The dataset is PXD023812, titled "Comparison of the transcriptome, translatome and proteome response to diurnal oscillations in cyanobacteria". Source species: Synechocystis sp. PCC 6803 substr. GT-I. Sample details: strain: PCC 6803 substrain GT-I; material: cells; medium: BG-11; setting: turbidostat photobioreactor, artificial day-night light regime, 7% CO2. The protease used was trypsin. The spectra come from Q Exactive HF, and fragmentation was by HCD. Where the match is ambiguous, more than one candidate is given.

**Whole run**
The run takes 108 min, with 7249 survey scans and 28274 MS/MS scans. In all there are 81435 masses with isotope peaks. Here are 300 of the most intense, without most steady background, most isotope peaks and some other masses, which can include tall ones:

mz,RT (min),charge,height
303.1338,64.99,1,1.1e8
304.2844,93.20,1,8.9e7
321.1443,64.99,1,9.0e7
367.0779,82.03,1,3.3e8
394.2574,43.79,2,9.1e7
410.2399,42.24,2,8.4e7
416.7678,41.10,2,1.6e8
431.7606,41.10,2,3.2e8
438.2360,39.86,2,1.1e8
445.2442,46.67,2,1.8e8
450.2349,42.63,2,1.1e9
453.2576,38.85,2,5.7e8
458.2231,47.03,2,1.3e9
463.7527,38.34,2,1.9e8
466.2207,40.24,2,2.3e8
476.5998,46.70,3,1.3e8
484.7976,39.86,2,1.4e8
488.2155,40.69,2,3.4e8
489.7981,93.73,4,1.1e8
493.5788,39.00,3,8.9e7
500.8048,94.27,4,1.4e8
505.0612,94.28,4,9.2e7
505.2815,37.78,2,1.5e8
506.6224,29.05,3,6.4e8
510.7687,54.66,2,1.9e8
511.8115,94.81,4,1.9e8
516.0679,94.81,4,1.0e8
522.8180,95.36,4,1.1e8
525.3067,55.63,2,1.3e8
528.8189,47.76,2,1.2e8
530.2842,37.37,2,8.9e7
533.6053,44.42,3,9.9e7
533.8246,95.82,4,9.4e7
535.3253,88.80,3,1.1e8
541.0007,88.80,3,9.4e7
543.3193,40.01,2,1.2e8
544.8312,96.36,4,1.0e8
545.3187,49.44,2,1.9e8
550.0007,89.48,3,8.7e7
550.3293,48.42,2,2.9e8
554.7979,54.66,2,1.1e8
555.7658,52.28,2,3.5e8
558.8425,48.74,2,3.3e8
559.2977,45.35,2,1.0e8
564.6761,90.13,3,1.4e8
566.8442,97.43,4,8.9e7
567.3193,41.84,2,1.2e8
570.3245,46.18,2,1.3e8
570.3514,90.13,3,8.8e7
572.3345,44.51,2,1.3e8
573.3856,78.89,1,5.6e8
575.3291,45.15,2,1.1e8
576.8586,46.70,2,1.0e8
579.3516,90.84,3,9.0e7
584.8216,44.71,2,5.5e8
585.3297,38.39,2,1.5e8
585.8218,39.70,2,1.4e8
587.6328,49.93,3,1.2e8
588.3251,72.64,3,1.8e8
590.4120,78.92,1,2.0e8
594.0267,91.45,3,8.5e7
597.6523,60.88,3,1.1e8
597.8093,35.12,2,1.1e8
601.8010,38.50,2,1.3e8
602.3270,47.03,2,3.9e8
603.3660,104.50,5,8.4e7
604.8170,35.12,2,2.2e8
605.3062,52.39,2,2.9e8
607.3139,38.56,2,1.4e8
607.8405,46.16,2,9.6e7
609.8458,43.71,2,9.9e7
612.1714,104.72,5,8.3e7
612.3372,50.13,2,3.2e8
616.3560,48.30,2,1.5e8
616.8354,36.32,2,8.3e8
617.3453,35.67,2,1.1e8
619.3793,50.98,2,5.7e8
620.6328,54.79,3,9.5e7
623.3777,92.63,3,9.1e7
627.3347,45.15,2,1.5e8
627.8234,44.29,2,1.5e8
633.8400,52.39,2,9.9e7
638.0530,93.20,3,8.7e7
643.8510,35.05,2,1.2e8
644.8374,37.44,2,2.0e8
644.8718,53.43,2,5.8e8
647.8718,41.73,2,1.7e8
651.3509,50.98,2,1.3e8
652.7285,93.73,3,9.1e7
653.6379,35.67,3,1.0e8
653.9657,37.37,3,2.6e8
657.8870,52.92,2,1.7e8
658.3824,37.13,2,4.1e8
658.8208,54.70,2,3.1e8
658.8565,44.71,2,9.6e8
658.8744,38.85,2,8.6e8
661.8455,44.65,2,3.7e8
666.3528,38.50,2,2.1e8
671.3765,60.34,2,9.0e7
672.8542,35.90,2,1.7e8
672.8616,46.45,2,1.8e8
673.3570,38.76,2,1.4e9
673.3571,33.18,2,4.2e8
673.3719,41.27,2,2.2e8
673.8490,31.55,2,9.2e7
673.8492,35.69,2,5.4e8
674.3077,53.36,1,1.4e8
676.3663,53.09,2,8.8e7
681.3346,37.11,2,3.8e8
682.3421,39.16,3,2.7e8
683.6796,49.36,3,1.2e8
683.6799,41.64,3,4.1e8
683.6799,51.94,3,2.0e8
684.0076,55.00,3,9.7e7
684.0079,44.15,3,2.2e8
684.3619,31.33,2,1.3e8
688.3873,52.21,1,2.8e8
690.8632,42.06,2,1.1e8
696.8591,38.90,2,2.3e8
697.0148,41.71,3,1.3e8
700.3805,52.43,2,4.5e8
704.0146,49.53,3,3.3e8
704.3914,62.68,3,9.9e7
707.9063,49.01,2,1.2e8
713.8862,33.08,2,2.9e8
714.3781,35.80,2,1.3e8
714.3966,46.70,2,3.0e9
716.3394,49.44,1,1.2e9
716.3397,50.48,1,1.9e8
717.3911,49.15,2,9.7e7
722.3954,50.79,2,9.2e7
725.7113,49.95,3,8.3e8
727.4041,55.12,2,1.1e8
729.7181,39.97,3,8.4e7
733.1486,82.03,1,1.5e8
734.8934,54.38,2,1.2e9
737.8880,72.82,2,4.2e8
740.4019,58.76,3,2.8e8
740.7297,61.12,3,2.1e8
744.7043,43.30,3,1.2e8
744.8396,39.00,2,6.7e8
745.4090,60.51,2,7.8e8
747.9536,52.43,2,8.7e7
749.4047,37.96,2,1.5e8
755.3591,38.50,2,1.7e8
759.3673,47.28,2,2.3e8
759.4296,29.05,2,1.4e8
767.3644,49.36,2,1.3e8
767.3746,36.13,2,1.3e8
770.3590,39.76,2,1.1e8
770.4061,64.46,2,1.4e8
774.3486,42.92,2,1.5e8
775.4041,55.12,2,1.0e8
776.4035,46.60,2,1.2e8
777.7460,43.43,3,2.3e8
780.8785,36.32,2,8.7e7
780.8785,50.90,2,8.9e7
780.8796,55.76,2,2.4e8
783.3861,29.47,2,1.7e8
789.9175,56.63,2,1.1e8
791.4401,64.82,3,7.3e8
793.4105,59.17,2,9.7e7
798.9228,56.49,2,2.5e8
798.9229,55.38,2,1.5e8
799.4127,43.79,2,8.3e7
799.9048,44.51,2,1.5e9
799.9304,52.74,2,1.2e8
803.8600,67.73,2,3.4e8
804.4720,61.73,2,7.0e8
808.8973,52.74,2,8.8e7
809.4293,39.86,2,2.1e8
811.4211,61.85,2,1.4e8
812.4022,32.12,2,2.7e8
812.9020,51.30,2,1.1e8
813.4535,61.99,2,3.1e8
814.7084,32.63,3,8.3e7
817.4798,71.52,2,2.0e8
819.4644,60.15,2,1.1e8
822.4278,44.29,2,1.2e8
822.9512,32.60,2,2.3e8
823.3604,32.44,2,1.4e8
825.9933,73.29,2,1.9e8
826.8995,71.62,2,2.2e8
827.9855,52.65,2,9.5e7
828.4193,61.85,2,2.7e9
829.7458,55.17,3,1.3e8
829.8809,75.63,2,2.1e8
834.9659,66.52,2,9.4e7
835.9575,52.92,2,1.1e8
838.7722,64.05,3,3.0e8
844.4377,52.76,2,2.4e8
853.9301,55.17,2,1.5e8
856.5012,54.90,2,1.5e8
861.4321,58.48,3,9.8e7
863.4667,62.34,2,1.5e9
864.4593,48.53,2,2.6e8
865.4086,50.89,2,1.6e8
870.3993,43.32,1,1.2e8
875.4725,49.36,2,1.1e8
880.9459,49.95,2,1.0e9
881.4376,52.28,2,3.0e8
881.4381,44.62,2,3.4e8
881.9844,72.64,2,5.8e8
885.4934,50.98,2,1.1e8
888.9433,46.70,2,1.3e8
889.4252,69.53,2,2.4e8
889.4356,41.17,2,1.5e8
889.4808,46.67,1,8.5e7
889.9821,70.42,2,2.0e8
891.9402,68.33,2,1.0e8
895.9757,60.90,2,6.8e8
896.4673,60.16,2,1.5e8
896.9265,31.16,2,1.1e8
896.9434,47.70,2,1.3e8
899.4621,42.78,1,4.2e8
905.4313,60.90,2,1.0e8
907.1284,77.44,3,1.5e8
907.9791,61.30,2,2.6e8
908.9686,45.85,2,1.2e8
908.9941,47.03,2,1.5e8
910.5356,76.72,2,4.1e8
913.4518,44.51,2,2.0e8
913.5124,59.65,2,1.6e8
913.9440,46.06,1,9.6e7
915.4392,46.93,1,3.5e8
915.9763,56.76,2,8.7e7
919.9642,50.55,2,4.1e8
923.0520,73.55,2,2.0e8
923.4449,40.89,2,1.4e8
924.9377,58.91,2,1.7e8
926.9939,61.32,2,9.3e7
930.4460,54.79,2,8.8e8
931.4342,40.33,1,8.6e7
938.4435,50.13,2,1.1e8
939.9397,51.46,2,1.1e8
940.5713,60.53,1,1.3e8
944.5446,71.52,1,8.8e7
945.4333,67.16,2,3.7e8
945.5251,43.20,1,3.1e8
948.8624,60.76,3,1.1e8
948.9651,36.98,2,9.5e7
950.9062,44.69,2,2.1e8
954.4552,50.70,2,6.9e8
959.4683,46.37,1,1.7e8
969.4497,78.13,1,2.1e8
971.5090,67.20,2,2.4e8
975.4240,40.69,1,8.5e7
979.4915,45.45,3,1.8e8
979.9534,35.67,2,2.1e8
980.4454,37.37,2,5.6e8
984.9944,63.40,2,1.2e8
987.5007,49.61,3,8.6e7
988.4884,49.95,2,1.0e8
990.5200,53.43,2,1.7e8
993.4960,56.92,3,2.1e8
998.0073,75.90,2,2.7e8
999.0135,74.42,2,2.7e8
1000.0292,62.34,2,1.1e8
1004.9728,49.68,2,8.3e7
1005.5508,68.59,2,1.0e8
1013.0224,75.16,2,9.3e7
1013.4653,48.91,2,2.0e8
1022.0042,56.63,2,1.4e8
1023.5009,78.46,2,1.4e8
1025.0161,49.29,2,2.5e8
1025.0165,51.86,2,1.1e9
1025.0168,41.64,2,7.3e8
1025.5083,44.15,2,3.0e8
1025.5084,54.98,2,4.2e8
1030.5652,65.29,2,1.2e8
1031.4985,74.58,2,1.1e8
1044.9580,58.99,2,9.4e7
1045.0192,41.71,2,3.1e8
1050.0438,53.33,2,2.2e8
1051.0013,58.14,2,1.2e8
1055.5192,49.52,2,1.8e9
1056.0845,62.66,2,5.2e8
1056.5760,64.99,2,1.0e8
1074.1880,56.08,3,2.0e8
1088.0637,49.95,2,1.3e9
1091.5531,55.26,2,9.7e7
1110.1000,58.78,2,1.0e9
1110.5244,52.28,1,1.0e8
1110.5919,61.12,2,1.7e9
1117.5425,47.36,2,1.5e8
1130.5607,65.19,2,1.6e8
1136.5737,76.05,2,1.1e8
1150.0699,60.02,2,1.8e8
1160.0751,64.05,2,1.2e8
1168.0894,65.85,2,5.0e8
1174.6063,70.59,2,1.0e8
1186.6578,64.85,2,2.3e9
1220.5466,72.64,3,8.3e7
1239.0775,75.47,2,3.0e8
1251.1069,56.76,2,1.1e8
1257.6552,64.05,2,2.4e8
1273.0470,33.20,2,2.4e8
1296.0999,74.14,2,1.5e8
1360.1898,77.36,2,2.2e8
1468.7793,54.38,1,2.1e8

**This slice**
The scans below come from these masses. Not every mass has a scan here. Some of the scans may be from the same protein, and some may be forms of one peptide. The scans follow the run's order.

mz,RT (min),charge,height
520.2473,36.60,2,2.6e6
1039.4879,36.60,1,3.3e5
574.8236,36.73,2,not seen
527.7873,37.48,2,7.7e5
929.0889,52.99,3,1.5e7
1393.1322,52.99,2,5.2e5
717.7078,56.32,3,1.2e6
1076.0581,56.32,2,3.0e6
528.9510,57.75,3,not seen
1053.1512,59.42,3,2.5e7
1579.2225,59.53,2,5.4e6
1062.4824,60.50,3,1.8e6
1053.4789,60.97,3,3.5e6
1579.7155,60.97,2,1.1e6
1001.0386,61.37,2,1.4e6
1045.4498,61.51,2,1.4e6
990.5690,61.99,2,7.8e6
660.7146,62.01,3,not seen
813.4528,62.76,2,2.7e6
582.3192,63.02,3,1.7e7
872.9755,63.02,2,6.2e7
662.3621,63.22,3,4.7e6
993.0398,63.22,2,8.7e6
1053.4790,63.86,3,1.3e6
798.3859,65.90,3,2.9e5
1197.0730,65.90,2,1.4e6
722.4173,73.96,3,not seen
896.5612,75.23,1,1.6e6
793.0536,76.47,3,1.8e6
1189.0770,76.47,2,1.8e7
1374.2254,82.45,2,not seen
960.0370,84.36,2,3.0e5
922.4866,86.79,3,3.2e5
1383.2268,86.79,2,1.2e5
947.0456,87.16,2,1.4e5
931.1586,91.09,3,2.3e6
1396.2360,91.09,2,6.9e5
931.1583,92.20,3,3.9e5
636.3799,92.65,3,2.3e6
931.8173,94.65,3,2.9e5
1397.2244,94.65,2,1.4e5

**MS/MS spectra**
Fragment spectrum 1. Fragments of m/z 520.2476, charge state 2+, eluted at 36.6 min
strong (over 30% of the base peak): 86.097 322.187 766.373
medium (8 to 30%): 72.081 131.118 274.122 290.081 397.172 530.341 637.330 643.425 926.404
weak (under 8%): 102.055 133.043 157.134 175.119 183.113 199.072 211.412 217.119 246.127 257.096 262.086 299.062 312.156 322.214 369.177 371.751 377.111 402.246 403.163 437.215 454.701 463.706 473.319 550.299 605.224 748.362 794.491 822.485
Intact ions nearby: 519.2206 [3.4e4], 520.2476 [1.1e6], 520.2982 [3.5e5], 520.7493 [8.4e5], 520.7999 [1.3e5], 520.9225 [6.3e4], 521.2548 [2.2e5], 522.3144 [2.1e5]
Matches: {"IC(cam)ESLDFR": "99%"}
Source protein: 4-hydroxy-3-methylbut-2-en-1-yl diphosphate synthase (ferredoxin) (ispG, P73672)
Identified fragments: imm. L/I (86.097) | imm. E (102.055) | imm. C(cam) (133.043) | y1 (175.119) | a2 (246.127) | internal C(cam)E-CO (262.086) | b2 (274.122) | internal C(cam)E (290.081) | y2 (322.187) | internal C(cam)ES (377.111) | b3 (403.163) | y3 (437.215) | y7-H2O^2 (454.701) | y7^2 (463.706) | y4 (550.299) | y5 (637.330) | y6-H2O (748.362) | y6 (766.373) | y7 (926.404)

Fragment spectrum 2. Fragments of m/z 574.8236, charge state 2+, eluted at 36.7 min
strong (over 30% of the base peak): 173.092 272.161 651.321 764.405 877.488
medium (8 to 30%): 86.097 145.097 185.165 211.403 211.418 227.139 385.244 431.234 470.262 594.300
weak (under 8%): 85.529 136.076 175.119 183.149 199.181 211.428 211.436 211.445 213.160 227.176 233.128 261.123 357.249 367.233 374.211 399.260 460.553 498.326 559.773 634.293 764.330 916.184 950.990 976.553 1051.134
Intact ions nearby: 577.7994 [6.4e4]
Matches: {"TAVILGYGGAAR": "99%"}
Source protein: Shikimate dehydrogenase (NADP(+)) (aroE, P74591)
Identified fragments: imm. L/I (86.097) | imm. Y (136.076) | a2 (145.097) | b2 (173.092) | y1 (175.119) | internal VI-CO (185.165) | internal IL-CO (199.181) | internal VI (213.160) | internal IL (227.176) | b3 (272.161) | a4 (357.249) | b4-H2O (367.233) | y4 (374.211) | b4 (385.244) | y5 (431.234) | b5 (498.326) | y6 (594.300) | y7-NH3 (634.293) | y7 (651.321) | y8 (764.405) | y9 (877.488) | y10 (976.553)

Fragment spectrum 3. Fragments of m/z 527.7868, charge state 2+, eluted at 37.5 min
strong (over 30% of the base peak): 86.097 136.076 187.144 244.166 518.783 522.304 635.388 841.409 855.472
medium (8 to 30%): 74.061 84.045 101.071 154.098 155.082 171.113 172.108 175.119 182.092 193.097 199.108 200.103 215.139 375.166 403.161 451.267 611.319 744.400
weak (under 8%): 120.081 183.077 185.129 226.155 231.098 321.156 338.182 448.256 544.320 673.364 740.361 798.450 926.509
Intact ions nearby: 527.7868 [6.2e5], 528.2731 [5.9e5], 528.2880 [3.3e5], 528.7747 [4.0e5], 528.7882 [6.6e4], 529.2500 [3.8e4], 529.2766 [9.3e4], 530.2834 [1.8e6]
Matches: {"QAGYIALYR": "99%"}
Source protein: 4-hydroxy-3-methylbut-2-en-1-yl diphosphate synthase (ferredoxin) (ispG, P73672)
Identified fragments: imm. Q-NH3 (84.045) | imm. L/I (86.097) | a1 (101.071) | imm. Y (136.076) | a2 (172.108) | y1 (175.119) | b2-H2O (182.092) | b2-NH3 (183.077) | internal IA (185.129) | b2 (200.103) | y2-NH3 (321.156) | y2 (338.182) | b4-NH3 (403.161) | y3 (451.267) | precursor-H2O^2 (518.783) | y4 (522.304) | y5 (635.388) | y6 (798.450) | y7 (855.472) | y8 (926.509)

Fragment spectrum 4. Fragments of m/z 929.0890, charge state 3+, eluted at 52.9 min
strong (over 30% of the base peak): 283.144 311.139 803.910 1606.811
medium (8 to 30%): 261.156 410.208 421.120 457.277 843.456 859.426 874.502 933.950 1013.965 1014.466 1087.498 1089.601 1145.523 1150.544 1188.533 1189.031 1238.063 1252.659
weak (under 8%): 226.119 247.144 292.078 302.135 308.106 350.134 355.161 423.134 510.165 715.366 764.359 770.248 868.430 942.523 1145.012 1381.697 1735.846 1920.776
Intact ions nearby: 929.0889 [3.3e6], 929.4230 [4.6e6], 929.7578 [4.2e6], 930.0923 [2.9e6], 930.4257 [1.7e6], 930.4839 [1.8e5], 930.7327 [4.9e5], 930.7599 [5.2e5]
Matches: {"YFVSDFC(cam)MEPQEYFVKEEPVNK": "99%"}
Source protein: Photosystem II extrinsic protein O (psbO, P10549)
Identified fragments: internal PQ (226.119) | internal FV (247.144) | y2 (261.156) | a2 (283.144) | internal C(cam)M (292.078) | internal VSD (302.135) | internal FC(cam) (308.106) | b2 (311.139) | internal SDF (350.134) | internal EPQ (355.161) | b3 (410.208) | internal C(cam)ME (421.120) | internal DFC(cam) (423.134) | y4 (457.277) | internal SDFC(cam) (510.165) | y6 (715.366) | internal PQEYFV (764.359) | y13^2 (803.910) | y7 (843.456) | y14-H2O^2 (859.426) | y14^2 (868.430) | y15^2 (933.950) | y8 (942.523) | y16^2 (1013.965) | y16^2 iso1 (1014.466) | y17^2 (1087.498) | y9 (1089.601) | y18^2 (1145.012) | y18^2 iso1 (1145.523) | y19^2 (1188.533) | y19^2 iso1 (1189.031) | y20^2 (1238.063) | y10 (1252.659) | y11 (1381.697) | y13 (1606.811) | y14 (1735.846)

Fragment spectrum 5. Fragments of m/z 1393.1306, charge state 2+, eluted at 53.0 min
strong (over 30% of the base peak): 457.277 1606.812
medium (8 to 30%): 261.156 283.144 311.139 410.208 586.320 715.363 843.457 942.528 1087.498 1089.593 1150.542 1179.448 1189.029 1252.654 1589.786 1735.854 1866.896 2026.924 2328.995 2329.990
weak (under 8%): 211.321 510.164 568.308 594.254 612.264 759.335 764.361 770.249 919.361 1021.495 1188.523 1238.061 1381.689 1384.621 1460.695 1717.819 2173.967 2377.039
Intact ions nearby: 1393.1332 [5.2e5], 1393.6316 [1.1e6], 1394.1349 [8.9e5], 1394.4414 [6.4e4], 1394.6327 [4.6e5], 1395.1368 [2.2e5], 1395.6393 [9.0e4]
The same neutral mass as scan 4, at another charge and at about the same time. Shared peaks include that scan's y9, y10, y11, y13, y14, y17^2, y19^2 and y20^2.
Matches: {"YFVSDFC(cam)MEPQEYFVKEEPVNK": "99%"}
Source protein: Photosystem II extrinsic protein O (psbO, P10549)
Identified fragments: y2 (261.156) | a2 (283.144) | b2 (311.139) | b3 (410.208) | y4 (457.277) | internal SDFC(cam) (510.164) | y5-H2O (568.308) | y5 (586.320) | b5-H2O (594.254) | b5 (612.264) | y6 (715.363) | b6 (759.335) | internal PQEYFV (764.361) | y7 (843.457) | b7 (919.361) | y8 (942.528) | y17^2 (1087.498) | y9 (1089.593) | b9 (1179.448) | y19^2 (1188.523) | y19^2 iso1 (1189.029) | y20^2 (1238.061) | y10 (1252.654) | y11 (1381.689) | precursor-NH3^2 (1384.621) | y13-NH3 (1589.786) | y13 (1606.812) | y14 (1735.854) | y15 (1866.896) | y16 (2026.924) | b18 (2328.995) | b18 iso1 (2329.990)

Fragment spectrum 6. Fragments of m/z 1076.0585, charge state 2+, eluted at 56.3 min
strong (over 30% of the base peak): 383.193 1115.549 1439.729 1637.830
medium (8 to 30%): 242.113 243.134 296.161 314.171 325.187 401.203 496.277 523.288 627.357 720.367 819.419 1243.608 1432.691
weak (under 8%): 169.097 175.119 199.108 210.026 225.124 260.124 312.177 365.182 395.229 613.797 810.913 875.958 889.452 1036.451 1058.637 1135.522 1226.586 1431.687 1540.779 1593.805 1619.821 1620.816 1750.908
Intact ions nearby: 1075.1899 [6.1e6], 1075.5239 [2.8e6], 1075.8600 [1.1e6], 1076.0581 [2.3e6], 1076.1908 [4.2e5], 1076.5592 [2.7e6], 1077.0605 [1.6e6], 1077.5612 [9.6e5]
Matches: {"(ac)-VTASLPTPVQPEFDTTIHR": "99%"}
Source protein: 4-hydroxy-3-methylbut-2-en-1-yl diphosphate synthase (ferredoxin) (ispG, P73672)
Identified fragments: y1 (175.119) | internal PT (199.108) | b2-H2O (225.124) | internal TAS-H2O (242.113) | b2 (243.134) | internal TAS (260.124) | b3-H2O (296.161) | y2 (312.177) | b3 (314.171) | internal PVQ (325.187) | b4-H2O (383.193) | internal PTPV (395.229) | b4 (401.203) | b5-H2O (496.277) | internal PTPVQ (523.288) | y10-NH3^2 (613.797) | y5 (627.357) | y12^2 (720.367) | y14^2 (819.419) | y15^2 (875.958) | y7 (889.452) | y9 (1115.549) | y10-NH3 (1226.586) | y10 (1243.608) | y12 (1439.729) | y13 (1540.779) | y14-H2O (1619.821) | y14-H2O iso1 (1620.816) | y14 (1637.830) | y15 (1750.908)

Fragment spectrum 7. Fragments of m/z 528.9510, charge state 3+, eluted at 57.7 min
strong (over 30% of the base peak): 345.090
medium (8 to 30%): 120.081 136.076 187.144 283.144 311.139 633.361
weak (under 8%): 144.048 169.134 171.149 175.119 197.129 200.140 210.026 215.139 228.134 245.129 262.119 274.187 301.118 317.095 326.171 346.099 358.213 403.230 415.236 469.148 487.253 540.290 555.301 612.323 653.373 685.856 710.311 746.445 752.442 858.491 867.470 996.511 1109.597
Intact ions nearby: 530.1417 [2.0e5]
Matches: {"TLFNLEDVLHEVR": "99%"}
Source protein: 4-hydroxy-3-methylbut-2-en-1-yl diphosphate synthase (ferredoxin) (ispG, P73672)
Identified fragments: imm. F (120.081) | y1 (175.119) | a2 (187.144) | b2-H2O (197.129) | b2 (215.139) | y2 (274.187) | y3 (403.230) | y4 (540.290) | y9^2 (555.301) | y10^2 (612.323) | y5 (653.373) | y11^2 (685.856) | y6 (752.442) | y7 (867.470) | y8 (996.511) | y9 (1109.597)

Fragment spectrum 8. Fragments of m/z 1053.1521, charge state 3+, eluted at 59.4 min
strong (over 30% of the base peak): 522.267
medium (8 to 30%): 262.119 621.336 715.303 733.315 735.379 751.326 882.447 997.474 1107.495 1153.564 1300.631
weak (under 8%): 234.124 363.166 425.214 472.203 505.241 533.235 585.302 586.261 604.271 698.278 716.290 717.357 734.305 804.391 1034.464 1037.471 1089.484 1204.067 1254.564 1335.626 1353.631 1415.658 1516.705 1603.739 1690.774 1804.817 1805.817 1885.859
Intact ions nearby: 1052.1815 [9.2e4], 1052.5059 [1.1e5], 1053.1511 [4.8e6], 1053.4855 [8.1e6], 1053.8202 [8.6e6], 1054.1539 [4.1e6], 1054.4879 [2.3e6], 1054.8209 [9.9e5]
Matches: {"NFTGTTEPGFTSINSSTDFVGDFNVPSYR": "99%"}
Source protein: Photosystem II extrinsic protein O (psbO, P10549)
Identified fragments: a2 (234.124) | b2 (262.119) | b3 (363.166) | y3 (425.214) | y4-NH3 (505.241) | y4 (522.267) | b6-H2O (604.271) | y5 (621.336) | b7-H2O (733.315) | b7-NH3 (734.305) | y6 (735.379) | b7 (751.326) | y7 (882.447) | y8 (997.474) | b10-H2O (1034.464) | y9-NH3 (1037.471) | y10 (1153.564) | y22^2 (1204.067) | y11 (1300.631) | b13-H2O (1335.626) | b13 (1353.631) | y12 (1415.658) | y13 (1516.705) | y14 (1603.739) | y15 (1690.774) | y16 (1804.817) | y16 iso1 (1805.817)

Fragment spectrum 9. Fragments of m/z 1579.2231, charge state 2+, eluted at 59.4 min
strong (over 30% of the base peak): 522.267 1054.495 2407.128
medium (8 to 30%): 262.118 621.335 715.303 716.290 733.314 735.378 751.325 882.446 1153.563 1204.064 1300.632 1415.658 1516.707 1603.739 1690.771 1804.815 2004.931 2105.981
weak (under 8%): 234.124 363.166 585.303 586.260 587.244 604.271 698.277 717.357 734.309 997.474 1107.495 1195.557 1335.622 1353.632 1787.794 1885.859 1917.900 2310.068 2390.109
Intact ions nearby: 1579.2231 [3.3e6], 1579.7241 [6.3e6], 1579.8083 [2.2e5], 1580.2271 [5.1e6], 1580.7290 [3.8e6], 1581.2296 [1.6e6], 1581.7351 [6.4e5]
Same neutral mass as scan 8, at another charge and at about the same time. The peaks in common include scan 8's y10, y11, y12, y13, y14, y15, y16 and y22^2.
Matches: {"NFTGTTEPGFTSINSSTDFVGDFNVPSYR": "99%"}
Source protein: Photosystem II extrinsic protein O (psbO, P10549)
Identified fragments: a2 (234.124) | b2 (262.118) | b3 (363.166) | y4 (522.267) | b6-H2O (604.271) | y5 (621.335) | b7-H2O (733.314) | y6 (735.378) | b7 (751.325) | y7 (882.446) | y8 (997.474) | y9 (1054.495) | y10 (1153.563) | y22-NH3^2 (1195.557) | y22^2 (1204.064) | y11 (1300.632) | b13-H2O (1335.622) | b13 (1353.632) | y12 (1415.658) | y13 (1516.707) | y14 (1603.739) | y15 (1690.771) | y16-NH3 (1787.794) | y16 (1804.815) | y17 (1917.900) | y18 (2004.931) | y19 (2105.981) | y21 (2310.068) | y22-NH3 (2390.109) | y22 (2407.128)

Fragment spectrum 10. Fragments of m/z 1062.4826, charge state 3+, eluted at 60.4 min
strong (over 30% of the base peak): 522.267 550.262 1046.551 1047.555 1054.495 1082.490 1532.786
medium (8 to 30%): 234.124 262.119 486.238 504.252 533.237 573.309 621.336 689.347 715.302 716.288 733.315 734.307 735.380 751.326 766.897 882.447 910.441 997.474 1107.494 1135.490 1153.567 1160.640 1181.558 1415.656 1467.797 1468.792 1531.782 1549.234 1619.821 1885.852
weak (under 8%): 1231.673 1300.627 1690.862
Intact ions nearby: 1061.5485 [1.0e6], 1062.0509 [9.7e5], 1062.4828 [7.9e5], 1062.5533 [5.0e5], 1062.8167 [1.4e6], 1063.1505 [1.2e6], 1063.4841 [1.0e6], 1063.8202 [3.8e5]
Matches: unidentified

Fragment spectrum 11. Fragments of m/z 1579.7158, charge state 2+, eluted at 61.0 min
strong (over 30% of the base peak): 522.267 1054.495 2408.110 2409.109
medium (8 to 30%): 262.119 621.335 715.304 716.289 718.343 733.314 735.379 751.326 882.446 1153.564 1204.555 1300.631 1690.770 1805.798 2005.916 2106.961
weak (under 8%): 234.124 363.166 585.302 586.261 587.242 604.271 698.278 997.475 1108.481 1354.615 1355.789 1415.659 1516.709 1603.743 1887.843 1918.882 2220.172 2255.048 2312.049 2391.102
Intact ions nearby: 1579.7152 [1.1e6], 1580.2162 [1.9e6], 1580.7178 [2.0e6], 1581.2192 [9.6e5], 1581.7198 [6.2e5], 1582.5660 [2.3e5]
Against scan 8, the neutral mass is about 0.98 Da heavier. The peaks in common include that scan's y7, y8, y10, y11, y12, y13, y14 and y15. Shifted by that mass, divided by the ion's charge: scan 8's y16 to 1805.798, y22^2 to 1204.555.
Matches: {"NFTGTTEPGFTSIN(deam)SSTDFVGDFNVPSYR": "99%"}
Source protein: Photosystem II extrinsic protein O (psbO, P10549)
Identified fragments: a2 (234.124) | b2 (262.119) | b3 (363.166) | y4 (522.267) | b6-H2O (604.271) | y5 (621.335) | b7-H2O (733.314) | y6 (735.379) | b7 (751.326) | y7 (882.446) | y8 (997.475) | y9 (1054.495) | y10 (1153.564) | y22^2 (1204.555) | y11 (1300.631) | y12 (1415.659) | y13 (1516.709) | y14 (1603.743) | y15 (1690.770) | y16 (1805.798) | y17 (1918.882) | y18 (2005.916) | y19 (2106.961) | y22 (2408.110) | y22 iso1 (2409.109)

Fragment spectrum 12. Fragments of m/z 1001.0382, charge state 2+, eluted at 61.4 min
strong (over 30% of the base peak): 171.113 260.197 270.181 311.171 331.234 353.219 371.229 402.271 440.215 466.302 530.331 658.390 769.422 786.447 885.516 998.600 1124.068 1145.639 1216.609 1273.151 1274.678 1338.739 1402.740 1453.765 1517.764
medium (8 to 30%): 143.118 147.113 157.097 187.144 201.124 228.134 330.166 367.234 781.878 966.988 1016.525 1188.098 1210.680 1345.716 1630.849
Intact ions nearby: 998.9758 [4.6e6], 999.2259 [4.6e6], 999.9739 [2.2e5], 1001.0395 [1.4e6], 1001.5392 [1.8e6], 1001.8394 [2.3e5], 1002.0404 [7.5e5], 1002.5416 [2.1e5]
Matches: {"GLVTIDGAEM(ox)LVQQGAAALK": "99%"}
Source protein: Shikimate dehydrogenase (NADP(+)) (aroE, P74591)
Identified fragments: a2 (143.118) | y1 (147.113) | b2 (171.113) | internal VT (201.124) | internal VQ (228.134) | y2 (260.197) | b3 (270.181) | internal TID (330.166) | y3 (331.234) | b4-H2O (353.219) | b4 (371.229) | y4 (402.271) | b5-H2O (466.302) | y6 (530.331) | y7 (658.390) | y8-NH3 (769.422) | y8 (786.447) | y9 (885.516) | y10 (998.600) | y11 (1145.639) | y12-CH4SO (1210.680) | y12 (1274.678) | y14-CH4SO (1338.739) | y13 (1345.716) | y14 (1402.740) | y15-CH4SO (1453.765) | y15 (1517.764) | y16 (1630.849)

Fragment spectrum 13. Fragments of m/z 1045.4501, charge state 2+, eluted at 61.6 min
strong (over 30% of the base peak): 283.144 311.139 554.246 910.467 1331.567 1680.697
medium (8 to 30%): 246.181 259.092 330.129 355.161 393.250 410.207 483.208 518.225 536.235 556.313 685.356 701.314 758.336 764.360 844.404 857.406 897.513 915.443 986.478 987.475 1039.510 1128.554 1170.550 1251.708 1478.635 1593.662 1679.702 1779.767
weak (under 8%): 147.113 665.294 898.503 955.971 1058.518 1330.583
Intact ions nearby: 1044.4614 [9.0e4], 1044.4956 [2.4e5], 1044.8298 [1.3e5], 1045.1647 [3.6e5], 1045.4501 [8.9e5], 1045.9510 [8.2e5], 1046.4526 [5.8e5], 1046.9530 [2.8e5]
Matches: unassigned

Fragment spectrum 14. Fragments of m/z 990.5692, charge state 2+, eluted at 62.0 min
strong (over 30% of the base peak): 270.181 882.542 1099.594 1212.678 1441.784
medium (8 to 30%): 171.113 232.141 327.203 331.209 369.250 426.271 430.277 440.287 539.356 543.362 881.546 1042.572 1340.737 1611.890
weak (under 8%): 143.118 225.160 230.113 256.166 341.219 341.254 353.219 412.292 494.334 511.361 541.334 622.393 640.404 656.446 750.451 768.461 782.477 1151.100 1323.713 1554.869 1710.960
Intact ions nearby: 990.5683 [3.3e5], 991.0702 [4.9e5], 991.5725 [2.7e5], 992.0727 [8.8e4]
Matches: {"AVVVGLTQLGC(cam)PEIIVVGR": "99%"}
Source protein: Shikimate dehydrogenase (NADP(+)) (aroE, P74591)
Identified fragments: a2 (143.118) | b2 (171.113) | internal TQ (230.113) | y2 (232.141) | internal VVG (256.166) | b3 (270.181) | y3 (331.209) | a4 (341.254) | b4 (369.250) | b5 (426.271) | y4 (430.277) | a6 (511.361) | b6 (539.356) | y5 (543.362) | b7-H2O (622.393) | b7 (640.404) | y6 (656.446) | b8-H2O (750.451) | b8 (768.461) | b9 (881.546) | y8 (882.542) | y9 (1042.572) | y10 (1099.594) | y11 (1212.678) | y12-NH3 (1323.713) | y12 (1340.737) | y13 (1441.784) | y14 (1554.869) | y15 (1611.890) | y16 (1710.960)

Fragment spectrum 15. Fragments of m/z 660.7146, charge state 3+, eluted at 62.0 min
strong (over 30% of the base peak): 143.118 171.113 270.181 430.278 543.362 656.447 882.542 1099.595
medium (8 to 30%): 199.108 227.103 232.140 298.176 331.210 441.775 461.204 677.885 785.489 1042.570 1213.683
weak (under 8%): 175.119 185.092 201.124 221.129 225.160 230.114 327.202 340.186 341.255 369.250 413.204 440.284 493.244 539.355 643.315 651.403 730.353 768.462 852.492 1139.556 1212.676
The same neutral mass as scan 14, in a different charge state and at about the same time. The peaks in common include that scan's y3, y4, y5, y6, y8, y9, y10 and y11.
Matches: {"AVVVGLTQLGC(cam)PEIIVVGR": "99%"}
Source protein: Shikimate dehydrogenase (NADP(+)) (aroE, P74591)
Identified fragments: a2 (143.118) | b2 (171.113) | y1 (175.119) | internal PE-CO (199.108) | internal PE (227.103) | internal TQ (230.114) | y2 (232.140) | b3 (270.181) | y3 (331.210) | internal PEI (340.186) | a4 (341.255) | b4 (369.250) | y4 (430.278) | y8^2 (441.775) | b6 (539.355) | y5 (543.362) | y6 (656.447) | b8 (768.462) | y7 (785.489) | y8 (882.542) | y9 (1042.570) | y10 (1099.595) | y11 (1212.676)

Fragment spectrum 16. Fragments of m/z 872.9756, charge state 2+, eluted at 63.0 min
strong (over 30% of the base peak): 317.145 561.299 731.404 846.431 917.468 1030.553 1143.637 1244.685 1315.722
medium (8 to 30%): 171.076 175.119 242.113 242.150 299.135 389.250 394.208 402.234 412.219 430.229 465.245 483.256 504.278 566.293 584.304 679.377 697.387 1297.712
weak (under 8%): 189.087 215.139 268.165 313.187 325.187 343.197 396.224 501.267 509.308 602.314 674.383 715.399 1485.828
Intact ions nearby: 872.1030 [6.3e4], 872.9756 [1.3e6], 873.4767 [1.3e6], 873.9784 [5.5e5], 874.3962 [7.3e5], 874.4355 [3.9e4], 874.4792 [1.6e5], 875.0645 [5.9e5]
Matches: {"STAGIATLLADGIGDTIR": "99%"}
Source protein: 4-hydroxy-3-methylbut-2-en-1-yl diphosphate synthase (ferredoxin) (ispG, P73672)
Identified fragments: b2-H2O (171.076) | y1 (175.119) | b2 (189.087) | internal TL (215.139) | b3-H2O (242.113) | internal AGI (242.150) | b4-H2O (299.135) | internal AGIA (313.187) | b4 (317.145) | internal TAGI (343.197) | y3 (389.250) | a5 (402.234) | b5-H2O (412.219) | b5 (430.229) | b6-H2O (483.256) | b6 (501.267) | y4 (504.278) | y5 (561.299) | b7-H2O (584.304) | b7 (602.314) | y6 (674.383) | b8-H2O (697.387) | b8 (715.399) | y7 (731.404) | y8 (846.431) | y9 (917.468) | y10 (1030.553) | y11 (1143.637) | y12 (1244.685) | y13-H2O (1297.712) | y13 (1315.722) | y15 (1485.828)

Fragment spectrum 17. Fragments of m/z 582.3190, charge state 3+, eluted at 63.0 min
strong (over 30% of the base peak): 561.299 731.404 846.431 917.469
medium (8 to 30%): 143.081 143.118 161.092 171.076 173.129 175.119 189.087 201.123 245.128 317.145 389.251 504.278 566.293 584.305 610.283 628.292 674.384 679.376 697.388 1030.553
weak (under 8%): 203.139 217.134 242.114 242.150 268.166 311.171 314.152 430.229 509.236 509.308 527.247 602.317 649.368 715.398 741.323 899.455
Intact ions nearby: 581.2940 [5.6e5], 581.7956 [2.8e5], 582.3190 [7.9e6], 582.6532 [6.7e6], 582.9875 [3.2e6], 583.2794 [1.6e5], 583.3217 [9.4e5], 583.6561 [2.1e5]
The same neutral mass as scan 16, in a different charge state and at about the same time. Recurring here: scan 16's y3, y4, y5, y6, y7, y8, y9 and y10.
Matches: {"STAGIATLLADGIGDTIR": "99%"}
Source protein: 4-hydroxy-3-methylbut-2-en-1-yl diphosphate synthase (ferredoxin) (ispG, P73672)
Identified fragments: a2 (161.092) | b2-H2O (171.076) | y1 (175.119) | b2 (189.087) | b3-H2O (242.114) | internal AGI (242.150) | b4 (317.145) | y3 (389.251) | b5 (430.229) | y4 (504.278) | y5 (561.299) | b7-H2O (584.305) | b7 (602.317) | y6 (674.384) | b8-H2O (697.388) | b8 (715.398) | y7 (731.404) | y8 (846.431) | y9-H2O (899.455) | y9 (917.469) | y10 (1030.553)

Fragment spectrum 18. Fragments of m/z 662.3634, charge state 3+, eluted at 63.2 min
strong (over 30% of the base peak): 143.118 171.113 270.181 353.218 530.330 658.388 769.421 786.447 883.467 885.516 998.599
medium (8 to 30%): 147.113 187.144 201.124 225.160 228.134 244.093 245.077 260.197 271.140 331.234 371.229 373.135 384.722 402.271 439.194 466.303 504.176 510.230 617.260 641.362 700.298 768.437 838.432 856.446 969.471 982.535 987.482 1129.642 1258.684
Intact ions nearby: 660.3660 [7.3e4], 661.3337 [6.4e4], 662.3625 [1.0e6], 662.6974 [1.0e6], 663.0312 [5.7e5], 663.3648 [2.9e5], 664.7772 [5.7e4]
Relative to scan 12, this peptide measures about 15.99 Da lighter. Shared peaks include that scan's y2, y3, y4, y6, y7, y8, y9 and y10. Shifted by that mass: that scan's y11 to 1129.642, y12 to 1258.684.
Matches: {"GLVTIDGAEMLVQQGAAALK": "99%"}
Source protein: Shikimate dehydrogenase (NADP(+)) (aroE, P74591)
Identified fragments: a2 (143.118) | y1 (147.113) | b2 (171.113) | internal VT (201.124) | internal VQ (228.134) | internal DGA (244.093) | y2 (260.197) | b3 (270.181) | internal GAAA (271.140) | y3 (331.234) | b4-H2O (353.218) | b4 (371.229) | internal DGAE (373.135) | y4 (402.271) | b5-H2O (466.303) | y6 (530.330) | y7-NH3 (641.362) | y7 (658.388) | y8-NH3 (769.421) | y8 (786.447) | b9-H2O (838.432) | b9 (856.446) | y9 (885.516) | b10-H2O (969.471) | b10 (987.482) | y10 (998.599) | y11 (1129.642) | y12 (1258.684)

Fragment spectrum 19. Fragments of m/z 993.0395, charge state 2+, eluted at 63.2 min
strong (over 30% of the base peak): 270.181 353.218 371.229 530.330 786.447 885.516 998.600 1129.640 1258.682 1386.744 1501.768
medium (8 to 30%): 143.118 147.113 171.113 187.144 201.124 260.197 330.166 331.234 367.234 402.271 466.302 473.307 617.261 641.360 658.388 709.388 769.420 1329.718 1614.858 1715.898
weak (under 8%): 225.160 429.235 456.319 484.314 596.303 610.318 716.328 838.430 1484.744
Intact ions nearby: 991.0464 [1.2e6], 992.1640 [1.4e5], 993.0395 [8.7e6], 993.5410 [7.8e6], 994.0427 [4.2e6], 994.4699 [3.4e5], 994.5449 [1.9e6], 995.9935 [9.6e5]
The same neutral mass as scan 18, in a different charge state and at about the same time. Recurring here: that scan's y4, y6, y7, y8, y9, y10, y11 and y12.
Matches: {"GLVTIDGAEMLVQQGAAALK": "99%"}
Source protein: Shikimate dehydrogenase (NADP(+)) (aroE, P74591)
Identified fragments: a2 (143.118) | y1 (147.113) | b2 (171.113) | internal VT (201.124) | y2 (260.197) | b3 (270.181) | internal TID (330.166) | y3 (331.234) | b4-H2O (353.218) | b4 (371.229) | y4 (402.271) | internal VTID (429.235) | a5 (456.319) | b5-H2O (466.302) | y5 (473.307) | b5 (484.314) | y6 (530.330) | y7-NH3 (641.360) | y7 (658.388) | b8-H2O (709.388) | y8-NH3 (769.420) | y8 (786.447) | b9-H2O (838.430) | y9 (885.516) | y10 (998.600) | y11 (1129.640) | y12 (1258.682) | y13 (1329.718) | y14 (1386.744) | y15-NH3 (1484.744) | y15 (1501.768) | y16 (1614.858) | y17 (1715.898)

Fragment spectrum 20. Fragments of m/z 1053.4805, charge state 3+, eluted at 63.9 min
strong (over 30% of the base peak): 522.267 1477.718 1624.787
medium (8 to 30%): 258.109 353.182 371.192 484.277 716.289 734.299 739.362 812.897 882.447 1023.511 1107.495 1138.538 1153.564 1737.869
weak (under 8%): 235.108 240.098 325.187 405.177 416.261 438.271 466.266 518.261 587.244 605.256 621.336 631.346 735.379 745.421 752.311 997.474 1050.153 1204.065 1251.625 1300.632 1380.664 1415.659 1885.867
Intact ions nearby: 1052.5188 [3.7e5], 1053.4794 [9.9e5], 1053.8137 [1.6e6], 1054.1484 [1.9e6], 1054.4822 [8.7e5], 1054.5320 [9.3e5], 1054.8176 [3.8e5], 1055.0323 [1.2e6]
The same neutral mass as scan 11, in a different charge state, but 3 min later. A modification may sit on another residue here, which would move the fragments between the two sites. The peaks in common include scan 11's y4, y5, y6, y7, y8, y10, y11 and y12.
Matches: {"N(deam)FTGTTEPGFTSINSSTDFVGDFNVPSYR": "80%"}
Source protein: Photosystem II extrinsic protein O (psbO, P10549), if the peptide is right
Identified fragments: a2 (235.108) | y4 (522.267) | b6-H2O (605.256) | y5 (621.336) | b7-H2O (734.299) | y6 (735.379) | b7 (752.311) | y7 (882.447) | y8 (997.474) | y10 (1153.564) | y22^2 (1204.065) | y11 (1300.632) | y12 (1415.659)

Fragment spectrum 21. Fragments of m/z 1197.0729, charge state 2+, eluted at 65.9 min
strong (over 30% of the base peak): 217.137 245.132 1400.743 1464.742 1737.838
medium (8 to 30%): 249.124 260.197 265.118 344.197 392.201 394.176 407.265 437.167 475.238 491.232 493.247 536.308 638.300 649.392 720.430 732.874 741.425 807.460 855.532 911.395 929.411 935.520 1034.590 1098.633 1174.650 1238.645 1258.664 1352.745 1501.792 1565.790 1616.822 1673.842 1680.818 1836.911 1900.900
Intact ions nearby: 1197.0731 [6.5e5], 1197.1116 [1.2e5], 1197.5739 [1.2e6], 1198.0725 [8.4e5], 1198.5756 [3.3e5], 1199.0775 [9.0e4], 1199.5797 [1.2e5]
Matches: {"MLFTYGDTPEGM(ox)VQSALEFIK": "99%"}
Source protein: 4-hydroxy-3-methylbut-2-en-1-yl diphosphate synthase (ferredoxin) (ispG, P73672)
Identified fragments: a2 (217.137) | b2 (245.132) | internal FT (249.124) | y2 (260.197) | internal TY (265.118) | b3 (392.201) | y3 (407.265) | internal TYGD (437.167) | b4-H2O (475.238) | b4 (493.247) | y4 (536.308) | b5-H2O (638.300) | y5 (649.392) | y6 (720.430) | y13^2 (732.874) | y7 (807.460) | b8-H2O (911.395) | b8 (929.411) | y8 (935.520) | y9 (1034.590) | y11-CH4SO (1174.650) | y11 (1238.645) | y13-CH4SO (1400.743) | y13 (1464.742) | y14-CH4SO (1501.792) | y14 (1565.790) | y15-CH4SO (1616.822) | y16-CH4SO (1673.842) | y15 (1680.818) | y16 (1737.838) | y17-CH4SO (1836.911) | y17 (1900.900)

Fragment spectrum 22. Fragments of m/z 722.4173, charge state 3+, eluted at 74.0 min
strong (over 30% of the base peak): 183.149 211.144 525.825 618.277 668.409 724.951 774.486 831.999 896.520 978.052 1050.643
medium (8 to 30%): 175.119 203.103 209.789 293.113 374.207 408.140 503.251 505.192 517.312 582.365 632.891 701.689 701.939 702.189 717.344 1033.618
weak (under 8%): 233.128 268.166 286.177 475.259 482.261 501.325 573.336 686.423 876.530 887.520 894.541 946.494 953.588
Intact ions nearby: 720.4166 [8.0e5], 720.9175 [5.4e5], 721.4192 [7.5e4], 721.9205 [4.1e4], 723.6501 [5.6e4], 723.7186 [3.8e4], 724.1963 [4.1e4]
Matches: {"(+26)-LAYEDVIATIPPLIEGLRR": "90%"}
Source protein: Slr1098 protein (slr1098, P72742)
Identified fragments: y1 (175.119) | a2 (183.149) | b2 (211.144) | internal IAT-H2O (268.166) | internal IAT (286.177) | internal YE (293.113) | b3 (374.207) | internal YED (408.140) | a4 (475.259) | y4 (501.325) | b4 (503.251) | y9-NH3^2 (517.312) | y9^2 (525.825) | y10^2 (582.365) | b5 (618.277) | y11^2 (632.891) | y12^2 (668.409) | b6 (717.344) | y13^2 (724.951) | y14^2 (774.486) | y15^2 (831.999) | y16-H2O^2 (887.520) | y16^2 (896.520) | y8 (953.588) | y17^2 (978.052) | y9-NH3 (1033.618) | y9 (1050.643)

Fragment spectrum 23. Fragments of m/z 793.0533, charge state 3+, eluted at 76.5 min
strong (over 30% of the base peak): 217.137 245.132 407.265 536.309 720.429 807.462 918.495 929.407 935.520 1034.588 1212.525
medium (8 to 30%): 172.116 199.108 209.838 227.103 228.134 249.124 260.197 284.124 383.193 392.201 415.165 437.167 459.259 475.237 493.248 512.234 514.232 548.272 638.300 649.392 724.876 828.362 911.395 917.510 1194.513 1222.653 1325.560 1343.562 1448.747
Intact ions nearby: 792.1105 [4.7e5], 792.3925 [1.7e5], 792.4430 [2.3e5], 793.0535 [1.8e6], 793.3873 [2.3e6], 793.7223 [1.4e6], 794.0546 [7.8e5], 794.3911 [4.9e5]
Against scan 21, the neutral mass is about 15.99 Da lighter. Shared peaks include scan 21's y2, y3, y4, y5, y6, y7, y8 and y9. Moved by the same mass, divided by the ion's charge: that scan's y11 to 1222.653, y13 to 1448.747, y13^2 to 724.876.
Matches: {"MLFTYGDTPEGMVQSALEFIK": "99%"}
Source protein: 4-hydroxy-3-methylbut-2-en-1-yl diphosphate synthase (ferredoxin) (ispG, P73672)
Identified fragments: internal TP (199.108) | a2 (217.137) | internal PE (227.103) | internal VQ (228.134) | b2 (245.132) | internal FT (249.124) | y2 (260.197) | internal PEG (284.124) | b3 (392.201) | y3 (407.265) | internal PEGM (415.165) | internal TYGD (437.167) | y8-H2O^2 (459.259) | b4-H2O (475.237) | b4 (493.248) | internal PEGMV (514.232) | y4 (536.309) | b5-H2O (638.300) | y5 (649.392) | y6 (720.429) | y13^2 (724.876) | y7 (807.462) | b7 (828.362) | b8-H2O (911.395) | y8-H2O (917.510) | y8-NH3 (918.495) | b8 (929.407) | y8 (935.520) | y9 (1034.588) | b11-H2O (1194.513) | b11 (1212.525) | y11 (1222.653) | b12-H2O (1325.560) | b12 (1343.562) | y13 (1448.747)

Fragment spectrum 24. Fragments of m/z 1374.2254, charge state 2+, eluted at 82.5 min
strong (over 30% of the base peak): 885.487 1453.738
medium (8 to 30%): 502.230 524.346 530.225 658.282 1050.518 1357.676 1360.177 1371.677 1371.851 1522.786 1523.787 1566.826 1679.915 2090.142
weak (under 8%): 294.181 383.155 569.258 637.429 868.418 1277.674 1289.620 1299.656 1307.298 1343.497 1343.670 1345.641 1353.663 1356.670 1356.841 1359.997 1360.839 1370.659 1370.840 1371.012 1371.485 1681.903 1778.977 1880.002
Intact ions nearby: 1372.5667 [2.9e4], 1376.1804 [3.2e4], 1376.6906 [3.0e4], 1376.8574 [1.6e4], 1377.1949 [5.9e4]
Matches: {"D(-h2o)GIDFQPITVLLPGGEEVPFFFTVK": "20%", "DGID(-h2o)FQPITVLLPGGEEVPFFFTVK": "20%"}
Same sequence; the site is what is uncertain.
Source protein: Photosystem II extrinsic protein O (psbO, P10549), if the peptide is right
Identified fragments (best match): b4 (383.155) | a5 (502.230) | internal PITVL (524.346) | b5 (530.225) | internal PGGEEV (569.258) | internal PITVLL (637.429) | b6 (658.282) | b8 (868.418) | y7 (885.487) | b10-H2O (1050.518) | b12-NH3 (1277.674) | y11 (1299.656) | y12 (1356.670) | y13 (1453.738) | y14 (1566.826) | y15 (1679.915) | y16 (1778.977) | y17 (1880.002) | y19 (2090.142)

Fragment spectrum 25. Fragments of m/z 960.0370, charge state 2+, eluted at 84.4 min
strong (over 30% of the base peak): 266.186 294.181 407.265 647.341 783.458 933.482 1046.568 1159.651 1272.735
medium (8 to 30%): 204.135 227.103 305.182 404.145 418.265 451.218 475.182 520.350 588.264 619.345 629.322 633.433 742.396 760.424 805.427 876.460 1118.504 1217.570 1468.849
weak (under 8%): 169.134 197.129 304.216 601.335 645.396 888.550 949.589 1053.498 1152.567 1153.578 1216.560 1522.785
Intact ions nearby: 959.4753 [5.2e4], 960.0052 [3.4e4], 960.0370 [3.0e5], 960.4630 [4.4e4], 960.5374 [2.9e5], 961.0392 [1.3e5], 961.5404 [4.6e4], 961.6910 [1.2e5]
Matches: {"(pyro)-QLEPPVLLIGAC(cam)NILTGK": "99%"}
Source protein: Slr0060 protein (slr0060, Q55151)
Identified fragments: a2 (197.129) | y2 (204.135) | internal EP (227.103) | internal PPV (294.181) | y3 (305.182) | internal PPVL (407.265) | y4 (418.265) | b4 (451.218) | internal PPVLL (520.350) | a6 (619.345) | internal PPVLLI (633.433) | y6 (645.396) | b6 (647.341) | b7 (760.424) | y15^2 (783.458) | y7 (805.427) | y8 (876.460) | y9 (933.482) | y10 (1046.568) | y11 (1159.651) | y12 (1272.735) | y14 (1468.849)

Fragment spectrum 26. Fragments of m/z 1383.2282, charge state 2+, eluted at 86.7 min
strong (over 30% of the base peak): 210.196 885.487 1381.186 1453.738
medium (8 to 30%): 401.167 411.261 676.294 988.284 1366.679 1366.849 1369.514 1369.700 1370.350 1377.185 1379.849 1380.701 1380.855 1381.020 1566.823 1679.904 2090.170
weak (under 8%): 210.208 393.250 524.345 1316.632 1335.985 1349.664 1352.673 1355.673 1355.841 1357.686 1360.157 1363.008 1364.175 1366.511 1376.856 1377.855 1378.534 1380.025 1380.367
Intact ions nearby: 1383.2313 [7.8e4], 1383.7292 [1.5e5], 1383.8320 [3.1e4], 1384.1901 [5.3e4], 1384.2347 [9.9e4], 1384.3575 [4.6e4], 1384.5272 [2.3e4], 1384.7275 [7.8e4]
Matches: {"DGIDFQPITVLLPGGEEVPFFFTVK": "90%"}
Source protein: Photosystem II extrinsic protein O (psbO, P10549)
Identified fragments: b4 (401.167) | internal PITV (411.261) | internal PITVL (524.345) | b6 (676.294) | y7 (885.487) | y13 (1453.738) | y14 (1566.823) | y15 (1679.904) | y19 (2090.170)

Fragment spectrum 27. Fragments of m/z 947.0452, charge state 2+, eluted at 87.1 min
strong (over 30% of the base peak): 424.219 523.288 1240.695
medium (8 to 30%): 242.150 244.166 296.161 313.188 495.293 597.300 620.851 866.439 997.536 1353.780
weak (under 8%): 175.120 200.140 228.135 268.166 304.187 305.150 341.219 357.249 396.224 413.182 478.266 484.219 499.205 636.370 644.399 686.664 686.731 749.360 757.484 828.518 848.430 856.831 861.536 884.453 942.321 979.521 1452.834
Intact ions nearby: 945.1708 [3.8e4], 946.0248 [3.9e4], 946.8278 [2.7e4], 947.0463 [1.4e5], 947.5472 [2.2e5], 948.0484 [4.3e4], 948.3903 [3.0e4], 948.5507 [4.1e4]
Matches: {"QALQVLPWEALSTVIPK": "99%"}
Source protein: Shikimate dehydrogenase (NADP(+)) (aroE, P74591)
Identified fragments: internal QV-CO (200.140) | internal QV (228.135) | internal LQ (242.150) | y2 (244.166) | b3-NH3 (296.161) | b3 (313.188) | internal LQV (341.219) | y3 (357.249) | internal PWE (413.182) | b4-NH3 (424.219) | internal PWEA (484.219) | b5-NH3 (523.288) | internal PWEAL (597.300) | y11^2 (620.851) | b6-NH3 (636.370) | y6 (644.399) | y7 (757.484) | y8 (828.518) | y11 (1240.695) | y12 (1353.780) | y13 (1452.834)

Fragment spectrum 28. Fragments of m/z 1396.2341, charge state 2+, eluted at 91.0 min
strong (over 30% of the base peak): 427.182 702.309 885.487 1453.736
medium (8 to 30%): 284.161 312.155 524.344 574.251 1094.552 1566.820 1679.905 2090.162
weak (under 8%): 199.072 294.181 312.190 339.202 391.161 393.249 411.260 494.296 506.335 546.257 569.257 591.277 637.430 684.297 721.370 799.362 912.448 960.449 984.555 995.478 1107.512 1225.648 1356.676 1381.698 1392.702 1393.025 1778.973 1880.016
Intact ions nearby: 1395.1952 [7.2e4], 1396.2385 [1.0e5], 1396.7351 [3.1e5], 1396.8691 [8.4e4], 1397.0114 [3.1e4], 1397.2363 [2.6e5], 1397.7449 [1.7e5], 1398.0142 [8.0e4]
Relative to scan 26, this peptide measures about 26.01 Da heavier. Shared peaks include scan 26's y7, y13, y14, y15 and y19. Shifted by that mass: that scan's b4 to 427.182, b6 to 702.309.
Matches: {"(+26)-DGIDFQPITVLLPGGEEVPFFFTVK": "90%"}
Source protein: Photosystem II extrinsic protein O (psbO, P10549)
Identified fragments: b2 (199.072) | a3 (284.161) | internal PIT-H2O (294.181) | b3 (312.155) | internal PIT (312.190) | internal QPI (339.202) | internal DFQ (391.161) | internal PITV (411.260) | b4 (427.182) | y4 (494.296) | internal PITVL (524.344) | a5 (546.257) | internal PGGEEV (569.257) | b5 (574.251) | internal PITVLL (637.430) | b6-H2O (684.297) | b6 (702.309) | b7 (799.362) | y7 (885.487) | b8 (912.448) | y8 (984.555) | b9-H2O (995.478) | b10-H2O (1094.552) | b11 (1225.648) | y12 (1356.676) | y13 (1453.736) | y14 (1566.820) | y15 (1679.905) | y16 (1778.973) | y17 (1880.016) | y19 (2090.162)

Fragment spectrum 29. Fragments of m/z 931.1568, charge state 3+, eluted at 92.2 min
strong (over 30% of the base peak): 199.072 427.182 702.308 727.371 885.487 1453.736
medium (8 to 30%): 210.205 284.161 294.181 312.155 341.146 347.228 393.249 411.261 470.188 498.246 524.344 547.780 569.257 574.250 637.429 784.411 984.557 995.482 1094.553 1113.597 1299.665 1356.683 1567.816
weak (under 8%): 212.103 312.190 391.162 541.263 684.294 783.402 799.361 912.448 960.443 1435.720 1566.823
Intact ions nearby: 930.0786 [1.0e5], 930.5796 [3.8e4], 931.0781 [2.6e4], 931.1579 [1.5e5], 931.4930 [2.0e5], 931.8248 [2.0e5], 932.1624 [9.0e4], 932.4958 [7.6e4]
Same neutral mass as scan 28, in a different charge state. The peaks in common include scan 28's b6, b7, b8, y7, y8, y12, y13 and y14.
Matches: {"(+26)-DGIDFQPITVLLPGGEEVPFFFTVK": "90%"}
Source protein: Photosystem II extrinsic protein O (psbO, P10549)
Identified fragments: b2 (199.072) | internal PGG (212.103) | a3 (284.161) | internal PIT-H2O (294.181) | b3 (312.155) | internal PIT (312.190) | internal PGGE (341.146) | y3 (347.228) | internal DFQ (391.162) | internal PITV (411.261) | b4 (427.182) | internal PGGEE (470.188) | internal PITVL (524.344) | internal PGGEEV (569.257) | b5 (574.250) | internal PITVLL (637.429) | b6-H2O (684.294) | b6 (702.308) | y13^2 (727.371) | b7 (799.361) | y7 (885.487) | b8 (912.448) | y8 (984.557) | b9-H2O (995.482) | b10-H2O (1094.553) | y9 (1113.597) | y11 (1299.665) | y12 (1356.683) | y13-H2O (1435.720) | y13 (1453.736) | y14 (1566.823) | y14 iso1 (1567.816)

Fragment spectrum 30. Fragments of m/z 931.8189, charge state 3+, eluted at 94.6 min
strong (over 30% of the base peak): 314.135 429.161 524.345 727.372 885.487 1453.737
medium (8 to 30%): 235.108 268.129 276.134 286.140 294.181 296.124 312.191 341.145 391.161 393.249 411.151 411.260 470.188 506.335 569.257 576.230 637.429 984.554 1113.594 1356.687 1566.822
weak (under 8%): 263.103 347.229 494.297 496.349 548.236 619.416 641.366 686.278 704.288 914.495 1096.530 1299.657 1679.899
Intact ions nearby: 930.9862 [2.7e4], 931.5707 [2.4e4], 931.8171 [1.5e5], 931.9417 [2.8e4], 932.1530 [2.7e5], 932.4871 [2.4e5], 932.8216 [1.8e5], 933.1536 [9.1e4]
Compared with scan 26, this peptide measures about 27.99 Da heavier. Shared peaks include that scan's y7, y13, y14 and y15. Moved by the same mass: scan 26's b4 to 429.161, b6 to 704.288.
Matches: {"(fo)-DGIDFQPITVLLPGGEEVPFFFTVK": "85%"}
Source protein: Photosystem II extrinsic protein O (psbO, P10549)
Identified fragments: internal DF-CO (235.108) | internal DF (263.103) | internal FQ (276.134) | a3 (286.140) | internal PIT-H2O (294.181) | b3-H2O (296.124) | internal PIT (312.191) | b3 (314.135) | internal PGGE (341.145) | y3 (347.229) | internal DFQ (391.161) | b4-H2O (411.151) | internal PITV (411.260) | b4 (429.161) | internal PGGEE (470.188) | y4 (494.297) | internal PITVL (524.345) | a5 (548.236) | internal PGGEEV (569.257) | b5 (576.230) | internal PITVLL (637.429) | y5 (641.366) | b6-H2O (686.278) | b6 (704.288) | y13^2 (727.372) | y7 (885.487) | y8 (984.554) | b10-H2O (1096.530) | y9 (1113.594) | y11 (1299.657) | y12 (1356.687) | y13 (1453.737) | y14 (1566.822) | y15 (1679.899)

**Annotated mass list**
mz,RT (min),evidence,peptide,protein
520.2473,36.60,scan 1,IC(cam)ESLDFR,ispG
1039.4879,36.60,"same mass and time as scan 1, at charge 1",IC(cam)ESLDFR,ispG
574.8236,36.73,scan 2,TAVILGYGGAAR,aroE
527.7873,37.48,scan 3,QAGYIALYR,ispG
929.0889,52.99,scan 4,YFVSDFC(cam)MEPQEYFVKEEPVNK,psbO
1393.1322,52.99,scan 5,YFVSDFC(cam)MEPQEYFVKEEPVNK,psbO
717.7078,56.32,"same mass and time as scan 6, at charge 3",(ac)-VTASLPTPVQPEFDTTIHR,ispG
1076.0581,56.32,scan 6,(ac)-VTASLPTPVQPEFDTTIHR,ispG
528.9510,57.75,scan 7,TLFNLEDVLHEVR,ispG
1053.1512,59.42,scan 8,NFTGTTEPGFTSINSSTDFVGDFNVPSYR,psbO
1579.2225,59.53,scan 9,NFTGTTEPGFTSINSSTDFVGDFNVPSYR,psbO
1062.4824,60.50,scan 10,unassigned,-
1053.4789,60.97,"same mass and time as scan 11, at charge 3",NFTGTTEPGFTSIN(deam)SSTDFVGDFNVPSYR,psbO
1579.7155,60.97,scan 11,NFTGTTEPGFTSIN(deam)SSTDFVGDFNVPSYR,psbO
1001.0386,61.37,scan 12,GLVTIDGAEM(ox)LVQQGAAALK,aroE
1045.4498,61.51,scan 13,unassigned,-
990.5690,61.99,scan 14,AVVVGLTQLGC(cam)PEIIVVGR,aroE
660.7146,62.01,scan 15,AVVVGLTQLGC(cam)PEIIVVGR,aroE
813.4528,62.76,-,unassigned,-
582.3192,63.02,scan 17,STAGIATLLADGIGDTIR,ispG
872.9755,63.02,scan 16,STAGIATLLADGIGDTIR,ispG
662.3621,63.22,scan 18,GLVTIDGAEMLVQQGAAALK,aroE
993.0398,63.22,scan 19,GLVTIDGAEMLVQQGAAALK,aroE
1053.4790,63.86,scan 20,N(deam)FTGTTEPGFTSINSSTDFVGDFNVPSYR (uncertain),"psbO, if the peptide is right"
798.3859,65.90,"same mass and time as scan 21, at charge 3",MLFTYGDTPEGM(ox)VQSALEFIK,ispG
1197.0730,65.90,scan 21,MLFTYGDTPEGM(ox)VQSALEFIK,ispG
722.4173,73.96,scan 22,(+26)-LAYEDVIATIPPLIEGLRR,Slr1098 protein (P72742)
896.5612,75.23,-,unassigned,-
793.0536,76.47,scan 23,MLFTYGDTPEGMVQSALEFIK,ispG
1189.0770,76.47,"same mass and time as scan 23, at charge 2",MLFTYGDTPEGMVQSALEFIK,ispG
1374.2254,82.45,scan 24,D(-h2o)GIDFQPITVLLPGGEEVPFFFTVK (only a guess),"psbO, if the peptide is right"
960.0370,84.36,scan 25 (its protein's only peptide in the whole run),(pyro)-QLEPPVLLIGAC(cam)NILTGK,Slr0060 protein (Q55151) (rests on one peptide)
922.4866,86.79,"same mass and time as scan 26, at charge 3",DGIDFQPITVLLPGGEEVPFFFTVK,psbO
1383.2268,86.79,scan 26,DGIDFQPITVLLPGGEEVPFFFTVK,psbO
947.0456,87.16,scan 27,QALQVLPWEALSTVIPK,aroE
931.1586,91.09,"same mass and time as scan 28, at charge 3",(+26)-DGIDFQPITVLLPGGEEVPFFFTVK,psbO
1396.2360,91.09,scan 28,(+26)-DGIDFQPITVLLPGGEEVPFFFTVK,psbO
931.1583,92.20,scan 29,(+26)-DGIDFQPITVLLPGGEEVPFFFTVK,psbO
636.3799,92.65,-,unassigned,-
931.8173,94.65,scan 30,(fo)-DGIDFQPITVLLPGGEEVPFFFTVK,psbO
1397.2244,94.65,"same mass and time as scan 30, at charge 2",(fo)-DGIDFQPITVLLPGGEEVPFFFTVK,psbO

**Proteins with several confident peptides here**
- Scans 1, 3, 6, 7, 16, 17, 21 and 23: 6 peptides of 4-hydroxy-3-methylbut-2-en-1-yl diphosphate synthase (ferredoxin) (ispG, P73672). These scans cover residues 2-20, 183-211, 262-279, 318-330 and 365-373 of its 403 residues.
- Scans 2, 12, 14, 15, 18, 19 and 27: 4 peptides of Shikimate dehydrogenase (NADP(+)) (aroE, P74591). These scans cover residues 127-157, 176-192 and 247-266 of its 290 residues.
- Scans 4, 5, 8, 9, 11, 26, 28, 29 and 30: 3 peptides of Photosystem II extrinsic protein O (psbO, P10549). These scans cover residues 67-88 and 128-181 of its 274 residues. Scans 20 and 24 may belong here too.